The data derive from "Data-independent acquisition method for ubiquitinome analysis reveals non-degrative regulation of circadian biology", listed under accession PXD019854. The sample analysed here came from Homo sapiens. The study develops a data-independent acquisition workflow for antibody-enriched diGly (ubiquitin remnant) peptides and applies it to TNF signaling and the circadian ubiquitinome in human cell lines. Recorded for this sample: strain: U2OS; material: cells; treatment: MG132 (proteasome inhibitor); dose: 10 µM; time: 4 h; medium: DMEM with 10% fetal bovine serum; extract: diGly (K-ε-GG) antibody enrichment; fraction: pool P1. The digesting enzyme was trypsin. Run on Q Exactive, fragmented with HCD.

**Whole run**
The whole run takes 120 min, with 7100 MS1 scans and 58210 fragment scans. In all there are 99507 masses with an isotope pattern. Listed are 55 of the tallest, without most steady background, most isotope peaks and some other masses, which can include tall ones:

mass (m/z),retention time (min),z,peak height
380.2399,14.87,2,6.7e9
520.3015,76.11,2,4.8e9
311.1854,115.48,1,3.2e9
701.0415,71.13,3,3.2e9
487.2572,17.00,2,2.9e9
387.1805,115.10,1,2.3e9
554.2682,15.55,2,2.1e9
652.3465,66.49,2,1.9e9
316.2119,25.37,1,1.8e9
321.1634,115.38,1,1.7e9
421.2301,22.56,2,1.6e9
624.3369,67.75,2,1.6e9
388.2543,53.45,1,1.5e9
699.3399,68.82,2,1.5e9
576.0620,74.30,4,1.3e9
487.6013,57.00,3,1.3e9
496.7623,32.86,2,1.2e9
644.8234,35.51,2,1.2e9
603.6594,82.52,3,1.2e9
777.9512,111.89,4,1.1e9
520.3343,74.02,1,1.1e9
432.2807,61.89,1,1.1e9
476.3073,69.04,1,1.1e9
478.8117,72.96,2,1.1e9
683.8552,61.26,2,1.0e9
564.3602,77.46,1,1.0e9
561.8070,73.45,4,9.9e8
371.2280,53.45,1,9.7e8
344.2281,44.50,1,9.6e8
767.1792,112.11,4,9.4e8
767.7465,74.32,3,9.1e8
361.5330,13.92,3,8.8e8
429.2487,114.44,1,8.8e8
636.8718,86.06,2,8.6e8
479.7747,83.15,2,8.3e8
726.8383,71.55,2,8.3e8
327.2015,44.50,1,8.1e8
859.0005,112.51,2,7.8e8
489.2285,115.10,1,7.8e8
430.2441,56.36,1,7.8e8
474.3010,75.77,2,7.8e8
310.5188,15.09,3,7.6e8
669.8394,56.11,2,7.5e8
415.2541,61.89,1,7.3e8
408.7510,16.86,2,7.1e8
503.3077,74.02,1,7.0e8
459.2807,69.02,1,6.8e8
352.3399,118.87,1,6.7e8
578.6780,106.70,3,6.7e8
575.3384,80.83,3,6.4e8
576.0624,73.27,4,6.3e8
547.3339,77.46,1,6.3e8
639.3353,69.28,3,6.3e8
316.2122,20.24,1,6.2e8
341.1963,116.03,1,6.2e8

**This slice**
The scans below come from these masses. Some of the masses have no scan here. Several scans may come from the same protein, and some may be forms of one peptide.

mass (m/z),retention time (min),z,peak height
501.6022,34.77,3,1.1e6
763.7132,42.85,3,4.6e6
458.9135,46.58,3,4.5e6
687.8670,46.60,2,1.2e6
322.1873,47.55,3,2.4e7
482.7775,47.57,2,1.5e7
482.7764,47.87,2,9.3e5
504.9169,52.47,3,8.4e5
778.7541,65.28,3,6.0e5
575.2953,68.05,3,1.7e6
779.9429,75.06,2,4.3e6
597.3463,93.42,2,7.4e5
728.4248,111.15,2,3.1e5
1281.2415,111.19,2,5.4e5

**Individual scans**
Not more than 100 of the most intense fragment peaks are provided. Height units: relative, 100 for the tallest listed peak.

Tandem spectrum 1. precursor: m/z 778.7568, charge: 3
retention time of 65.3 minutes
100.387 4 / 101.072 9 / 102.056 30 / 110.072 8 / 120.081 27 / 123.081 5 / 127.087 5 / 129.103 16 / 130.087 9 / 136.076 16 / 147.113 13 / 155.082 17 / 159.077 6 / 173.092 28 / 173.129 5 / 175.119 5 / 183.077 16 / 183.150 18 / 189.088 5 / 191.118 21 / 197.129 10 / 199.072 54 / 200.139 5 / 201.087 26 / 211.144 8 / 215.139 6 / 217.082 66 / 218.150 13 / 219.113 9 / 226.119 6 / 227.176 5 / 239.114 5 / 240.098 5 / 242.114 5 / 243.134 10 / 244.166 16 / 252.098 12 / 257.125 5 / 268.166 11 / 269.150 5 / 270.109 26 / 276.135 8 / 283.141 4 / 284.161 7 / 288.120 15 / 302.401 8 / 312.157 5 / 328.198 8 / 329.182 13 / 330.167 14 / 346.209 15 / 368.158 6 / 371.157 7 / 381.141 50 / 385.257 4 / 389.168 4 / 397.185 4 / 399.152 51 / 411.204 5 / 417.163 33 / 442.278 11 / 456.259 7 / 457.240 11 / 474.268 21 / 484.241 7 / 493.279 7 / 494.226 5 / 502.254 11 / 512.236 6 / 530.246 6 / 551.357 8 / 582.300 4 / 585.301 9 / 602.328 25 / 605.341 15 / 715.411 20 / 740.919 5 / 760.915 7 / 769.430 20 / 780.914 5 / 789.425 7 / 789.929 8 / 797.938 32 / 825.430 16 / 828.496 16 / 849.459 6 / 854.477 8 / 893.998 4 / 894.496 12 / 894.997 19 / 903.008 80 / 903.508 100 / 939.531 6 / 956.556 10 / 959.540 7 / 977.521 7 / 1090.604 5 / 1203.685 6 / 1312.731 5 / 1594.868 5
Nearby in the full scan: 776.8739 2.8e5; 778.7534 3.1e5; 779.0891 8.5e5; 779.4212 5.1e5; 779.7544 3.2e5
Leading candidate: EASEIPLGPQNK[GG]QLLQQQAK (99%)
Source protein: Nesprin-1 (SYNE1, Q8NF91)
Annotation: 903.508 is y15 2+ isotope | 903.008 is y15 2+ | 217.082 is internal SE | 199.072 is internal SE-H2O | 399.152 is b4-H2O | 417.163 is b4 | 797.938 is y13 2+ | 102.056 is a1 | 173.092 is a2 | 270.109 is b3-H2O | 201.087 is b2 | 602.328 is y5 | 474.268 is y4 | 769.430 is y12 2+ | 715.411 is y6 | 894.997 is y15-NH3 2+ isotope | 183.150 is internal IP-CO | 155.082 is internal GP | 129.103 is y1-H2O | 828.496 is y7 | 183.077 is b2-H2O | 288.120 is b3 | 346.209 is y3 | 330.167 is internal SEI | 218.150 is y2 | 329.182 is y3-NH3 | 147.113 is y1 | 894.496 is y15-NH3 2+ | 268.166 is internal PLG | 502.254 is a5 | 457.240 is y4-NH3 | 956.556 is y8 | 243.134 is internal EI | 101.072 is imm(Q) | 585.301 is y5-NH3 | 130.087 is y1-NH3 | 328.198 is y3-H2O | 211.144 is internal IP | 789.929 is y13-NH3 2+ isotope | 854.477 is y14 2+ | 760.915 is y12-NH3 2+ | 456.259 is y4-H2O | 789.425 is y13-NH3 2+ | 493.279 is internal PLGPQ | 226.119 is internal PQ | 939.531 is y8-NH3 | 215.139 is internal EI-CO | 159.077 is internal AS | 512.236 is b5-H2O | 530.246 is b5 | 200.139 is y2-H2O | 257.125 is internal QQ | 1312.731 is y10 | 312.157 is internal SEI-H2O | 1594.868 is y13 | 227.176 is internal LL | 189.088 is internal SE-CO | 127.087 is internal GP-CO | 397.185 is internal GPQN | 582.300 is internal PQNK[GG] | 389.168 is a4 | 283.141 is internal GPQ

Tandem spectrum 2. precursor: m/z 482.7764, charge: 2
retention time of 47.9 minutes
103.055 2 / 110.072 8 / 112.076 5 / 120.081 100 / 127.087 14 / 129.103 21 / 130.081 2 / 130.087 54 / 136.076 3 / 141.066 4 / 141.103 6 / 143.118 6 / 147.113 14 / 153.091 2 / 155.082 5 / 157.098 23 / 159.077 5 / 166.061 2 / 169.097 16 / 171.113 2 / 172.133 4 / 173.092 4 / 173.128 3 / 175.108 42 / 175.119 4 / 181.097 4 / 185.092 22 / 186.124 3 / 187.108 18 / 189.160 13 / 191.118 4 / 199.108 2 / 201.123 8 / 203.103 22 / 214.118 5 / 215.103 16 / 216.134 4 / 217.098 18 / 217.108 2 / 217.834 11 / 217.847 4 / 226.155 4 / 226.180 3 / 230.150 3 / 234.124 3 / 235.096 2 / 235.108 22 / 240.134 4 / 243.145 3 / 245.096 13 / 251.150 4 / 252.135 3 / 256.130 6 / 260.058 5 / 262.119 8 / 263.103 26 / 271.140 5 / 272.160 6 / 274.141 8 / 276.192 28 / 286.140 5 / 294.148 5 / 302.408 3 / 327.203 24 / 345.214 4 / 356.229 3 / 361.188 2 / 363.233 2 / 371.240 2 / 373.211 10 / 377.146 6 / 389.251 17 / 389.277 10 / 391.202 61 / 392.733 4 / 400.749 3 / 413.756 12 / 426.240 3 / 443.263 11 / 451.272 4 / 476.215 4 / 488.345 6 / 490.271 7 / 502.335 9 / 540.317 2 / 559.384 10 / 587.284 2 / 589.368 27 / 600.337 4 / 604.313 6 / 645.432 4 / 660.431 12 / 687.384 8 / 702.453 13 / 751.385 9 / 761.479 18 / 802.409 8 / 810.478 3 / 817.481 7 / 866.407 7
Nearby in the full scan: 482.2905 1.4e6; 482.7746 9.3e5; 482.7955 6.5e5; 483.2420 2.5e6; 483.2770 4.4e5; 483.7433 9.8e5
Leading candidate: FDISLK[GG]K (99%)
Source protein: Signal peptide peptidase (HM13, Q8TCT9)
Annotation: 120.081 is imm(F) | 130.087 is y1-NH3 | 589.368 is y4 | 263.103 is b2 | 235.108 is a2 | 129.103 is y1-H2O | 389.251 is y2 | 147.113 is y1 | 702.453 is y5 | 245.096 is b2-H2O | 443.263 is internal SLK[GG] | 502.335 is y3 | 817.481 is y6 | 371.240 is y2-H2O
Probably co-isolated: VDFNVPM[Oxidation]K [z=2] - 215.103 is b2 | 294.148 is y2 | 391.202 is y3 | 476.215 is b4 | 490.271 is y4 | 604.313 is y5 | 751.385 is y6 | 866.407 is y7

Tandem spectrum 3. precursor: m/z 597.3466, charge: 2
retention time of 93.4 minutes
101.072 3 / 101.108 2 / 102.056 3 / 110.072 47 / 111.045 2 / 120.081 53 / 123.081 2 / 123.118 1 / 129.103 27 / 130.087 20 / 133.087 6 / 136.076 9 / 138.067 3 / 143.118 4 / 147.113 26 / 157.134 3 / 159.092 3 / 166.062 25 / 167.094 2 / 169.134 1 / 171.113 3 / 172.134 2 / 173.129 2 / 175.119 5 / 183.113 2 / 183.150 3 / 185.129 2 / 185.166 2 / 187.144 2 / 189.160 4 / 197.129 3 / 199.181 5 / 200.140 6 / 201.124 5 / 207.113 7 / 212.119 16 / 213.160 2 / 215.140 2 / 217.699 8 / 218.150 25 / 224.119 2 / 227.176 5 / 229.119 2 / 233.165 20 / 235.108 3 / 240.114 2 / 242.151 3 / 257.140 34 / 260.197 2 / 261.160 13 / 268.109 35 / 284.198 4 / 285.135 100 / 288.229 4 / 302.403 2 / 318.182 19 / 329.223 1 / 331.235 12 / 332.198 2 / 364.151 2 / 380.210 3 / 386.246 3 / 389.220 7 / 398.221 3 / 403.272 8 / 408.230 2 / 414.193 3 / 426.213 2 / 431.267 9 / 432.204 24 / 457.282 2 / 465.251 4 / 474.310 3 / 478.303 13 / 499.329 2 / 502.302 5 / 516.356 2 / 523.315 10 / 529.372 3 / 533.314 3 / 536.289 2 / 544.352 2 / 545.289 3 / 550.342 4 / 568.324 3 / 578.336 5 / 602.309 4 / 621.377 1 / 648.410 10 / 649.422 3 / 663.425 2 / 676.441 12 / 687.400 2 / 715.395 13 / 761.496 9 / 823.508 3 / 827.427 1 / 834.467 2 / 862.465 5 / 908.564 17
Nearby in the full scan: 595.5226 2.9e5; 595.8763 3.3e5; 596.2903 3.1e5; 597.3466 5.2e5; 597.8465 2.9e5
Leading candidate: unknown

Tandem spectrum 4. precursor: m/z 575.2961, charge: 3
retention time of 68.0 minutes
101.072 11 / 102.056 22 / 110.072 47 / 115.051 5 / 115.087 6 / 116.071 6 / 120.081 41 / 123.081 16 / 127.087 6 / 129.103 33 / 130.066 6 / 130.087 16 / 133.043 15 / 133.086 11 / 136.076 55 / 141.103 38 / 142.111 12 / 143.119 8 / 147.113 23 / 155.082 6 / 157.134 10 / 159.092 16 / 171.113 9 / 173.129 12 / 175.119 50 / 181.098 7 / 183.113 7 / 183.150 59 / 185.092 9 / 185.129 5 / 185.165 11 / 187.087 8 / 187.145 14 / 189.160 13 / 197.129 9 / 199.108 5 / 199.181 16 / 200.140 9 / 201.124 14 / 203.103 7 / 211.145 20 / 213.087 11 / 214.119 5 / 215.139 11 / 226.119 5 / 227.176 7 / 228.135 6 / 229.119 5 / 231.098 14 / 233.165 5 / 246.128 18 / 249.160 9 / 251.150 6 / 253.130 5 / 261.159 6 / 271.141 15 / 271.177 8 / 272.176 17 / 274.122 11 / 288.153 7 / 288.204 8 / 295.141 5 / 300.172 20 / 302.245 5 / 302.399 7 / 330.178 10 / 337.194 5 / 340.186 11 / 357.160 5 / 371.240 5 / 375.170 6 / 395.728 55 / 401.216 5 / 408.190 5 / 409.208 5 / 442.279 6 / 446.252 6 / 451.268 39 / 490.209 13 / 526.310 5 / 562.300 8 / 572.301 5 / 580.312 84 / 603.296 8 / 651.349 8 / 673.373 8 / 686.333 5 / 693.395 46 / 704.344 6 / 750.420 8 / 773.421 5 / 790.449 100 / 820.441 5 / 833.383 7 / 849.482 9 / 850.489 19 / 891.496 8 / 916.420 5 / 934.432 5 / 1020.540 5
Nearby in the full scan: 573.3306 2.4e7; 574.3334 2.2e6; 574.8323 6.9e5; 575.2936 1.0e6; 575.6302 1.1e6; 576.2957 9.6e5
Leading candidate: SK[GG]C[Carbamidomethyl]LTETPIEYLR (99%)
Source protein: Hyaluronan synthase 2 (HAS2, Q92819)
Annotation: 790.449 is y6 | 580.312 is y4 | 395.728 is y6 2+ | 136.076 is imm(Y) | 175.119 is y1 | 693.395 is y5 | 451.268 is y3 | 102.056 is imm(E) | 133.043 is imm(C(cam)) | 490.209 is b3 | 340.186 is internal PIE | 330.178 is b2 | 891.496 is y7 | 271.177 is y2-NH3 | 603.296 is b4 | 288.204 is y2 | 562.300 is y4-H2O | 833.383 is b6 | 446.252 is y7 2+ | 375.170 is internal C[Carbamidomethyl]LT | 704.344 is b5 | 408.190 is b6-H2O 2+ | 357.160 is internal C[Carbamidomethyl]LT-H2O | 1020.540 is y8 | 773.421 is y6-NH3 | 686.333 is b5-H2O | 934.432 is b7 | 916.420 is b7-H2O

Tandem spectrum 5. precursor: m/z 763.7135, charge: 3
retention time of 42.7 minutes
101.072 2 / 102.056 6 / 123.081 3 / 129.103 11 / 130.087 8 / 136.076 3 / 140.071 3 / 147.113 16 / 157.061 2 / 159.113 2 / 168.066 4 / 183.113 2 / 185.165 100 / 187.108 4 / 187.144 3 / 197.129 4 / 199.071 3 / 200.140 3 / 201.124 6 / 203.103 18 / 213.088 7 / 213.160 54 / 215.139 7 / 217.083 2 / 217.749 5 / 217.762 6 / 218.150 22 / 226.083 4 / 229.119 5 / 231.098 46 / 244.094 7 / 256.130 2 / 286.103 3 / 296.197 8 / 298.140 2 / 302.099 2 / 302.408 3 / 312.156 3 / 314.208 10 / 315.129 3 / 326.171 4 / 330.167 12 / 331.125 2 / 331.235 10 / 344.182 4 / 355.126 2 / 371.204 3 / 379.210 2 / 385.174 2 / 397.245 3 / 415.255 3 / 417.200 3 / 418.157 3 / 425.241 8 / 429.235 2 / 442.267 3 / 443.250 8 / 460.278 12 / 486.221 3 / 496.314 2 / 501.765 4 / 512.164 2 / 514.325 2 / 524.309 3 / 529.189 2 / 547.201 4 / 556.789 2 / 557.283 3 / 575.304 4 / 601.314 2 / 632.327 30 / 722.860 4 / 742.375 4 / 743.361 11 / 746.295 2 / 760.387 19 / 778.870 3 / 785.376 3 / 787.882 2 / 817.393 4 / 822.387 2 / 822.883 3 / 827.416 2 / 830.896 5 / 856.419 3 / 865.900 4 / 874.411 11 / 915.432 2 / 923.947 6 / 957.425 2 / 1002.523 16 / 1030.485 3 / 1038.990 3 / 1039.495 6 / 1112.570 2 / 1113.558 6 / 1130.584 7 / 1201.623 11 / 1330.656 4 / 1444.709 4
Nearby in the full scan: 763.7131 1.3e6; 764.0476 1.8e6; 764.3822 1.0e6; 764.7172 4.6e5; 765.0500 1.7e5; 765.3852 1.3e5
Leading candidate: VLTEVSSENEAQK[GG]QGDELAK (99%)
Source protein: Nesprin-1 (SYNE1, Q8NF91)
Annotation: 185.165 is a2 | 213.160 is b2 | 231.098 is internal TE | 632.327 is y6 | 218.150 is y2 | 760.387 is y7 | 203.103 is internal TE-CO | 147.113 is y1 | 1002.523 is y8 | 330.167 is internal TEV | 460.278 is y4 | 1201.623 is y10 | 743.361 is y7-NH3 | 129.103 is y1-H2O | 874.411 is y15 2+ | 314.208 is b3 | 331.235 is y3 | 425.241 is b4-H2O | 130.087 is y1-NH3 | 296.197 is b3-H2O | 443.250 is b4 | 244.094 is internal EN | 1130.584 is y9 | 215.139 is internal LT | 213.088 is internal TE-H2O | 1113.558 is y9-NH3 | 201.124 is y2-NH3 | 102.056 is imm(E) | 923.947 is y16 2+ | 1039.495 is y18 2+ isotope | 830.896 is y14 2+ | 229.119 is internal EV | 865.900 is y15-NH3 2+ | 226.083 is internal EN-H2O | 742.375 is y7-H2O | 575.304 is y5 | 197.129 is internal LT-H2O | 187.108 is internal VS | 722.860 is y12 2+ | 1444.709 is y12 | 501.765 is y8 2+ | 1330.656 is y11 | 344.182 is internal LTE | 326.171 is internal LTE-H2O | 199.071 is internal SE-H2O | 524.309 is b5-H2O | 312.156 is internal TEV-H2O | 1038.990 is y18 2+ | 415.255 is a4 | 315.129 is internal NEA | 822.883 is y14-NH3 2+ isotope | 200.140 is y2-H2O | 1030.485 is y18-NH3 2+ | 442.267 is y4-H2O | 371.204 is internal QK[GG] | 778.870 is y13-NH3 2+ | 418.157 is internal SSEN | 187.144 is internal LT-CO | 417.200 is internal TEVS | 915.432 is b16 2+ | 331.125 is internal SEN | 101.072 is imm(Q) | 601.314 is y10 2+ | 556.789 is y9-H2O 2+ | 217.083 is internal SE | 1112.570 is y9-H2O | 302.099 is internal GDE | 822.387 is y14-NH3 2+ | 159.113 is internal VS-CO | 827.416 is b8-H2O

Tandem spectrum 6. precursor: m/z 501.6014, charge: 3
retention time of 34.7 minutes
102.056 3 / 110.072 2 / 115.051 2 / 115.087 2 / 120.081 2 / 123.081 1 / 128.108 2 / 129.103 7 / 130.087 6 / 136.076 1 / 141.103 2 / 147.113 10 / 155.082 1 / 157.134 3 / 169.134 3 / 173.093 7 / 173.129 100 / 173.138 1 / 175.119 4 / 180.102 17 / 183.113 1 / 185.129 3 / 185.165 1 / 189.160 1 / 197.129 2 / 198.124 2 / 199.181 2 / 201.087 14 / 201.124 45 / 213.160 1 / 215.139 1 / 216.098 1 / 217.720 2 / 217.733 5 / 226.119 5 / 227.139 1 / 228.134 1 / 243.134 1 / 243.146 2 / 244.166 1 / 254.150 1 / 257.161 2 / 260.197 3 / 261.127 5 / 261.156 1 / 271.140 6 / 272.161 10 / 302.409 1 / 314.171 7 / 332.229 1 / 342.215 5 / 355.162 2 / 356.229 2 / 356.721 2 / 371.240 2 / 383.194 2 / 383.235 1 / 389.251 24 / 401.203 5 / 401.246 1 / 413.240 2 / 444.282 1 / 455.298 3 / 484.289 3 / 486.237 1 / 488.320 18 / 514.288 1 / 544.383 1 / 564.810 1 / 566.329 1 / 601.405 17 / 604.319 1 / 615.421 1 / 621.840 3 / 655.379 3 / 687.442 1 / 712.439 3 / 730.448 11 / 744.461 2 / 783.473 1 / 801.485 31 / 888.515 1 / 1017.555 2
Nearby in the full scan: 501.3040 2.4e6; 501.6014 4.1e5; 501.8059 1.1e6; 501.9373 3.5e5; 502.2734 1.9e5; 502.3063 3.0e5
Leading candidate: LM[Oxidation]PQEGSEK[GG]IIK (80%); or LM[Oxidation]PQESGEK[GG]IIK (10%)
The order of two neighbouring residues is in doubt.
Source protein: Nesprin-1 (SYNE1, Q8NF91), if the peptide is right
Annotation under the best match: 147.113 is y1 | 129.103 is y1-H2O | 130.087 is y1-NH3 | 261.127 is b2 | 621.840 is y10 2+ | 102.056 is imm(E) | 260.197 is y2 | 197.129 is b2-CH4SO | 1017.555 is y8 | 744.461 is y5 | 888.515 is y7 | 615.421 is y4 | 486.237 is b4

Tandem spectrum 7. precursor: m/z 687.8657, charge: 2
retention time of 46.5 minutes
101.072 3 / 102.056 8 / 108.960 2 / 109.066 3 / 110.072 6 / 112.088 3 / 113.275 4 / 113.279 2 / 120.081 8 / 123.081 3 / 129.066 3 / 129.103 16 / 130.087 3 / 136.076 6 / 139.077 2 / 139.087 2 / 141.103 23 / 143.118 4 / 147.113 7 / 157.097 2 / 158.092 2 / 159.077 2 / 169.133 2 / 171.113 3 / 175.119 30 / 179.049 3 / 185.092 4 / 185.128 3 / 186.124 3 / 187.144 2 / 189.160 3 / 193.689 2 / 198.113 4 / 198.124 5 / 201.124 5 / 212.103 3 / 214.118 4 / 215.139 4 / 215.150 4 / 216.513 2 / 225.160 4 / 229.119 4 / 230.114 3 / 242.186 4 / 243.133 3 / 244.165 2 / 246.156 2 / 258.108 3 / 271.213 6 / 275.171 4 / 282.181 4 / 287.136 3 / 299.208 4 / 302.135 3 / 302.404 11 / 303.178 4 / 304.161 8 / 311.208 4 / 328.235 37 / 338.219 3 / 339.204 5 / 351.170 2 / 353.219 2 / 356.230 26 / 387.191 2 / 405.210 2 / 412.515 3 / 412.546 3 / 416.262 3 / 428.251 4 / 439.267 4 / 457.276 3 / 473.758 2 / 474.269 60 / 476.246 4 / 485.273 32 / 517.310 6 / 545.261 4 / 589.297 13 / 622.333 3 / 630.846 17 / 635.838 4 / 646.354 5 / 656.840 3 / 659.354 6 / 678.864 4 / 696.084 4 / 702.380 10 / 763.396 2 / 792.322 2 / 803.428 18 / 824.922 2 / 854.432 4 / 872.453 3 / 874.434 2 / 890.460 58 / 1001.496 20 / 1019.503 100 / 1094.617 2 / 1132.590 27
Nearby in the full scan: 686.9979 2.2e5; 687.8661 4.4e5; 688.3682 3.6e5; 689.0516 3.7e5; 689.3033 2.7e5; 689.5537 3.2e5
Leading candidate: K[GG]LESTLDGLER (99%)
Source protein: Nesprin-1 (SYNE1, Q8NF91)
Annotation: 1019.503 is y9 | 474.269 is y4 | 890.460 is y8 | 328.235 is a2 | 485.273 is b3 | 175.119 is y1 | 1132.590 is y10 | 356.230 is b2 | 1001.496 is y9-H2O | 803.428 is y7 | 589.297 is y5 | 702.380 is y6 | 304.161 is y2 | 102.056 is imm(E) | 339.204 is b2-NH3 | 201.124 is internal LD-CO | 215.150 is a1 | 678.864 is prec-H2O 2+ | 143.118 is internal GL-CO | 215.139 is internal TL | 229.119 is internal LD | 243.133 is internal LE | 872.453 is y8-H2O | 171.113 is internal GL | 112.088 is imm(R-NH3) | 457.276 is a3 | 338.219 is b2-H2O | 287.136 is y2-NH3 | 158.092 is y1-NH3 | 187.144 is internal TL-CO | 387.191 is internal TLDG

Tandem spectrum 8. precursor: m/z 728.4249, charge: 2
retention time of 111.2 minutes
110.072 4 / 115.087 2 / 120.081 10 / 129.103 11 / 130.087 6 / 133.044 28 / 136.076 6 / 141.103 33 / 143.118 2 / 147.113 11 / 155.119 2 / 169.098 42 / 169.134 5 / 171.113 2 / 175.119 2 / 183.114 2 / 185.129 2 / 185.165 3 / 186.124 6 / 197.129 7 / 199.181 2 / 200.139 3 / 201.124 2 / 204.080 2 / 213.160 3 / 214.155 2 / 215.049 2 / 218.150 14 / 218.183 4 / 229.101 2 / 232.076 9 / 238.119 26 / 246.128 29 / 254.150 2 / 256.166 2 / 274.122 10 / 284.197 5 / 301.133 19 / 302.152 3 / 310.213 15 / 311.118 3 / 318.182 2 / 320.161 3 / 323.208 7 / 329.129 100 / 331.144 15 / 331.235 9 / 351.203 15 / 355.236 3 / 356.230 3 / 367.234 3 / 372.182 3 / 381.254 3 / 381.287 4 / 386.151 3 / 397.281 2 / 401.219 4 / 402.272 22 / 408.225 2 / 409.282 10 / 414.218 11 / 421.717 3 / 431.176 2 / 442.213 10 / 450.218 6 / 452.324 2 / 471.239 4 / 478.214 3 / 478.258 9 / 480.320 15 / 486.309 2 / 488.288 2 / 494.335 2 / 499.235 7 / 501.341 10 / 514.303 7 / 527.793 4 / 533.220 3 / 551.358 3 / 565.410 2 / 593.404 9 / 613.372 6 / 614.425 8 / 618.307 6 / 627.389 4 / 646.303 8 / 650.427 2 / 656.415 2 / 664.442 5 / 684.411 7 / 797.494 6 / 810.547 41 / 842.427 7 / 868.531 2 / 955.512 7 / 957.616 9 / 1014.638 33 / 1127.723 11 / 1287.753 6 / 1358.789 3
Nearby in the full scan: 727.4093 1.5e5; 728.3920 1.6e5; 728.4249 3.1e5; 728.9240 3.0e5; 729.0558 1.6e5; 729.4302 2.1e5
Leading candidate: PAC[Carbamidomethyl]IGFPVLVALAK (99%)
Source protein: Signal peptide peptidase (HM13, Q8TCT9)
Annotation: 329.129 is b3 | 169.098 is b2 | 810.547 is y8 | 141.103 is a2 | 1014.638 is y10 | 246.128 is internal C[Carbamidomethyl]I-CO | 133.044 is imm(C(cam)) | 402.272 is y4 | 301.133 is a3 | 331.144 is internal C[Carbamidomethyl]IG | 310.213 is internal PVL | 480.320 is internal PVLVA | 218.150 is y2 | 129.103 is y1-H2O | 147.113 is y1 | 1127.723 is y11 | 414.218 is a4 | 409.282 is internal PVLV | 501.341 is y5 | 442.213 is b4 | 120.081 is imm(F) | 274.122 is internal C[Carbamidomethyl]I | 331.235 is y3 | 593.404 is internal PVLVAL | 232.076 is internal AC[Carbamidomethyl] | 957.616 is y9 | 614.425 is y6 | 646.303 is b6 | 955.512 is b9 | 499.235 is b5 | 197.129 is internal PV | 842.427 is b8 | 1287.753 is y12 | 130.087 is y1-NH3 | 618.307 is a6 | 284.197 is internal LVA | 169.134 is internal PV-CO | 471.239 is a5 | 401.219 is internal GFPV | 1358.789 is y13 | 200.139 is y2-H2O | 185.165 is internal VL-CO | 478.214 is internal C[Carbamidomethyl]IGF | 302.152 is internal GFP | 355.236 is internal VALA | 311.118 is b3-H2O | 213.160 is internal VL | 397.281 is internal LVAL | 185.129 is internal AL | 201.124 is y2-NH3 | 318.182 is internal IGF | 143.118 is internal IG-CO | 171.113 is internal IG | 256.166 is internal ALA | 204.080 is internal AC[Carbamidomethyl]-CO

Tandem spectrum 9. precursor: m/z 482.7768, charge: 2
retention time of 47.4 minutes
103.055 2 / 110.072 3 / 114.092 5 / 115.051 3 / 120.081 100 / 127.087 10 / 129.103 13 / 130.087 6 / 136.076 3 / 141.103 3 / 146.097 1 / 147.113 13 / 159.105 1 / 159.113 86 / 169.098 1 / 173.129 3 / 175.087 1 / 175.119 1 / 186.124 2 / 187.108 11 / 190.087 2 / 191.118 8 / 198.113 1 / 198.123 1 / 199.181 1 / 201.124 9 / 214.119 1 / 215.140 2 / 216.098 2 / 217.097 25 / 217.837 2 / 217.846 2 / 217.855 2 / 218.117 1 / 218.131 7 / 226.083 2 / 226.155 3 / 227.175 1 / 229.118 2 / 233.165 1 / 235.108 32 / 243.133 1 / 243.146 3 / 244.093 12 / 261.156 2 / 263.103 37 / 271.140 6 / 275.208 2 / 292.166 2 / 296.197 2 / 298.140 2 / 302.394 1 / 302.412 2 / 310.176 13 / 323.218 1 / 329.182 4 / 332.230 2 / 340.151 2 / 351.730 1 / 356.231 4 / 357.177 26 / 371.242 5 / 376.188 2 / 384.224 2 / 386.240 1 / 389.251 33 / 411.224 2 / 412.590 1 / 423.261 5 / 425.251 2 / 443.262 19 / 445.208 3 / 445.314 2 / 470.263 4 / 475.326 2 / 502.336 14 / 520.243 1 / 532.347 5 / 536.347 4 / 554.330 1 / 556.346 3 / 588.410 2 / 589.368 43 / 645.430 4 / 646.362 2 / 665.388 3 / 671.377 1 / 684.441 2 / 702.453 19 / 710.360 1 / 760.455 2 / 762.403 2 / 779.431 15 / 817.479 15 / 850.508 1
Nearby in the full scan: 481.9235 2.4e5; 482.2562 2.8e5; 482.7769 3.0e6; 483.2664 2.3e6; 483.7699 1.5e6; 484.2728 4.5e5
Same precursor as scan 2. Shared peaks include that scan's b2, y1, y2, y3, y4, y5 and y6.
Leading candidate: FDISLK[GG]K (99%)
Source protein: Signal peptide peptidase (HM13, Q8TCT9)
Annotation: 120.081 is imm(F) | 589.368 is y4 | 263.103 is b2 | 389.251 is y2 | 235.108 is a2 | 443.262 is internal SLK[GG] | 702.453 is y5 | 817.479 is y6 | 502.336 is y3 | 129.103 is y1-H2O | 147.113 is y1 | 201.124 is internal IS | 130.087 is y1-NH3 | 371.242 is y2-H2O | 356.231 is internal LK[GG] | 173.129 is internal IS-CO | 556.346 is internal ISLK[GG] | 445.208 is b4-H2O | 425.251 is internal SLK[GG]-H2O | 684.441 is y5-H2O | 376.188 is b3 | 229.118 is internal DI | 351.730 is y5 2+

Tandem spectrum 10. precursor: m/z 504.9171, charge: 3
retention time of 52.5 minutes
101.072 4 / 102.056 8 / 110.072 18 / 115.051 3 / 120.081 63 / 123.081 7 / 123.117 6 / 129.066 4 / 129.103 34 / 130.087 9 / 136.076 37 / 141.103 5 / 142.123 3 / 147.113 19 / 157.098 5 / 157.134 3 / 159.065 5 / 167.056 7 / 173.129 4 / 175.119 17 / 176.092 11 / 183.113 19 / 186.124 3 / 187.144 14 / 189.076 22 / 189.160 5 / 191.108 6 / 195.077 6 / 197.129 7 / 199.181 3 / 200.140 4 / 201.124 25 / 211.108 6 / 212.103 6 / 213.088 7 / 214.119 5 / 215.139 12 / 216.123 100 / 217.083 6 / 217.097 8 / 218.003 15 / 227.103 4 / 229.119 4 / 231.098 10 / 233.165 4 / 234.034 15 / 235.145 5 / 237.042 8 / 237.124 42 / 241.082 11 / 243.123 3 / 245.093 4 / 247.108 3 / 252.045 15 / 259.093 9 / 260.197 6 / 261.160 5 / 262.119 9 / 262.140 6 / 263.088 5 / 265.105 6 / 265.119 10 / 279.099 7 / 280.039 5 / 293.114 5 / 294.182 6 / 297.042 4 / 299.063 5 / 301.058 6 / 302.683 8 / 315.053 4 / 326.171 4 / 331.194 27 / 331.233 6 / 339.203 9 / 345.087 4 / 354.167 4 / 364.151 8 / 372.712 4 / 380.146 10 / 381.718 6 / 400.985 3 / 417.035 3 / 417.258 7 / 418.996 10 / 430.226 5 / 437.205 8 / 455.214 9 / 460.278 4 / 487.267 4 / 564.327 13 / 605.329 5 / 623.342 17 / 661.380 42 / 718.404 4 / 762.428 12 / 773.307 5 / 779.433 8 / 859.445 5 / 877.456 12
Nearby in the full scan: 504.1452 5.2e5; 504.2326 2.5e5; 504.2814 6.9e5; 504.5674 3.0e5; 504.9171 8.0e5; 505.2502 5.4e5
Leading candidate: EEITYDTPFK[GG]R (99%)
Source protein: Galectin-8 (LGALS8, O00214)
Annotation: 120.081 is imm(F) | 661.380 is y4 | 136.076 is imm(Y) | 331.194 is y4 2+ | 175.119 is y1 | 564.327 is y3 | 877.456 is y6 | 762.428 is y5 | 241.082 is b2-H2O | 231.098 is a2 | 380.146 is internal TYD | 455.214 is b4-H2O | 259.093 is b2 | 102.056 is a1 | 417.258 is y2 | 381.718 is y5 2+ | 430.226 is y6-H2O 2+ | 859.445 is y6-H2O | 372.712 is y5-H2O 2+ | 354.167 is b3-H2O | 487.267 is internal PFK[GG]

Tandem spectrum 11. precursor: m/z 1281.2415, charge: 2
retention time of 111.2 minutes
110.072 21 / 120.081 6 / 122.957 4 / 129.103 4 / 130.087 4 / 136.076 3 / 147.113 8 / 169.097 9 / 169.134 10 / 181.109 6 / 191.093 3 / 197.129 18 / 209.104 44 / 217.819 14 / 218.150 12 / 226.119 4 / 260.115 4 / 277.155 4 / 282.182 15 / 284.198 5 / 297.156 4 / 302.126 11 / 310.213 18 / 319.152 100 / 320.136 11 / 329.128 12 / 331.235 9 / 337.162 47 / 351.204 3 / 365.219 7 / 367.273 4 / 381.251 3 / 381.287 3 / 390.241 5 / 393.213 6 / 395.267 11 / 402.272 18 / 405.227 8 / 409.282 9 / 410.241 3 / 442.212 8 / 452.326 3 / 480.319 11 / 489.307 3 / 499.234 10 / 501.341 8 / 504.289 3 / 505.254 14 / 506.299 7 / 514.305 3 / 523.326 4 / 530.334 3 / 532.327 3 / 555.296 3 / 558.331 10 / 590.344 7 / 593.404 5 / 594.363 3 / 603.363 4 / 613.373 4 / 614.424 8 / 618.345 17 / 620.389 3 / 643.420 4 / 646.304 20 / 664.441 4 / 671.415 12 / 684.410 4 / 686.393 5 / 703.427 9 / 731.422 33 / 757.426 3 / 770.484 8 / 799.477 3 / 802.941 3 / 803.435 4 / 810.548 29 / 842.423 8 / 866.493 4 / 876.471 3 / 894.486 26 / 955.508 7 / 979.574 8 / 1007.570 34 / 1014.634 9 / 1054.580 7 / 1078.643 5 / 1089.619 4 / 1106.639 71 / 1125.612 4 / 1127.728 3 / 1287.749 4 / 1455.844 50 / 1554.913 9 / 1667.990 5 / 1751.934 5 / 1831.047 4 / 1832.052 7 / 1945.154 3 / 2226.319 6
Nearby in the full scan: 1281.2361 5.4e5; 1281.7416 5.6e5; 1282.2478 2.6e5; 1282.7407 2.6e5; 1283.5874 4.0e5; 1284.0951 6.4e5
Compared with scan 8, this peptide measures about 1105.63 Da heavier. Recurring here: scan 8's y3, y4, y5, y6, y8, y10, y11 and y12. Shifted by that mass: scan 8's b6 to 1751.934 (b16 here).
Leading candidate: HAQPALLYLVPAC[Carbamidomethyl]IGFPVLVALAK (99%)
Source protein: Signal peptide peptidase (HM13, Q8TCT9)
Annotation: 319.152 is b3-H2O | 1106.639 is b10 | 1455.844 is y14 | 337.162 is b3 | 209.104 is b2 | 1007.570 is b9 | 731.422 is b7 | 810.548 is y8 | 894.486 is b8 | 110.072 is imm(H) | 646.304 is internal PAC[Carbamidomethyl]IGF | 310.213 is internal LVP | 402.272 is y4 | 197.129 is internal VP | 282.182 is internal PAL | 505.254 is b5 | 218.150 is y2 | 329.128 is internal PAC[Carbamidomethyl] | 671.415 is internal PALLYL | 480.319 is internal PVLVA | 320.136 is b3-NH3 | 395.267 is internal PALL | 169.134 is internal VP-CO | 499.234 is internal PAC[Carbamidomethyl]IG | 558.331 is internal PALLY | 1014.634 is y10 | 331.235 is y3 | 703.427 is a7 | 169.097 is internal PA | 1554.913 is y15 | 409.282 is internal PVLV | 501.341 is y5 | 442.212 is internal PAC[Carbamidomethyl]I | 979.574 is a9 | 147.113 is y1 | 614.424 is y6 | 1832.052 is y17 isotope | 181.109 is a2 | 120.081 is imm(F) | 593.404 is internal PVLVAL | 284.198 is internal LVA | 1751.934 is b16 | 1667.990 is y16 | 390.241 is internal LLY | 1078.643 is a10 | 129.103 is y1-H2O | 1831.047 is y17 | 1287.749 is y12 | 866.493 is a8 | 1089.619 is b10-NH3 | 226.119 is internal QP | 297.156 is internal AQP | 130.087 is y1-NH3 | 277.155 is internal LY | 381.251 is internal LVPA | 802.941 is b15 2+ | 136.076 is imm(Y) | 876.471 is b16 2+ | 410.241 is internal QPAL | 489.307 is internal LYLV | 1127.728 is y11 | 191.093 is b2-H2O

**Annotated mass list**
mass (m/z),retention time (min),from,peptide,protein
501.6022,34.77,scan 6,LM[Oxidation]PQEGSEK[GG]IIK (uncertain),"SYNE1, if the peptide is right"
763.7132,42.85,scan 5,VLTEVSSENEAQK[GG]QGDELAK,SYNE1
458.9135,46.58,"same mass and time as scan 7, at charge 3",K[GG]LESTLDGLER,SYNE1
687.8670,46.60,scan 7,K[GG]LESTLDGLER,SYNE1
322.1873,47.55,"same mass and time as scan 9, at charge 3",FDISLK[GG]K,HM13
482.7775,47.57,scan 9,FDISLK[GG]K,HM13
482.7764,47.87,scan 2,FDISLK[GG]K,HM13
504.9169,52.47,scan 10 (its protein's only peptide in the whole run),EEITYDTPFK[GG]R,LGALS8 (rests on one peptide)
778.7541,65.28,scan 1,EASEIPLGPQNK[GG]QLLQQQAK,SYNE1
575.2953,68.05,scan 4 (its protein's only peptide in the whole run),SK[GG]C[Carbamidomethyl]LTETPIEYLR,HAS2 (rests on one peptide)
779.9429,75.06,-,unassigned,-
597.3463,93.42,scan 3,unassigned,-
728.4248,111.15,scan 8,PAC[Carbamidomethyl]IGFPVLVALAK,HM13
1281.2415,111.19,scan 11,HAQPALLYLVPAC[Carbamidomethyl]IGFPVLVALAK,HM13

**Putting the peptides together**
- Scans 1, 5 and 7: 3 peptides of Nesprin-1 (SYNE1, Q8NF91). These scans cover residues 1190-1209, 1316-1326 and 1402-1421 of its 8797 residues. Scan 6 may belong here too.
- Scans 2, 8, 9 and 11: 3 peptides of Signal peptide peptidase (HM13, Q8TCT9). These scans cover residues 279-285 and 314-337 of its 377 residues.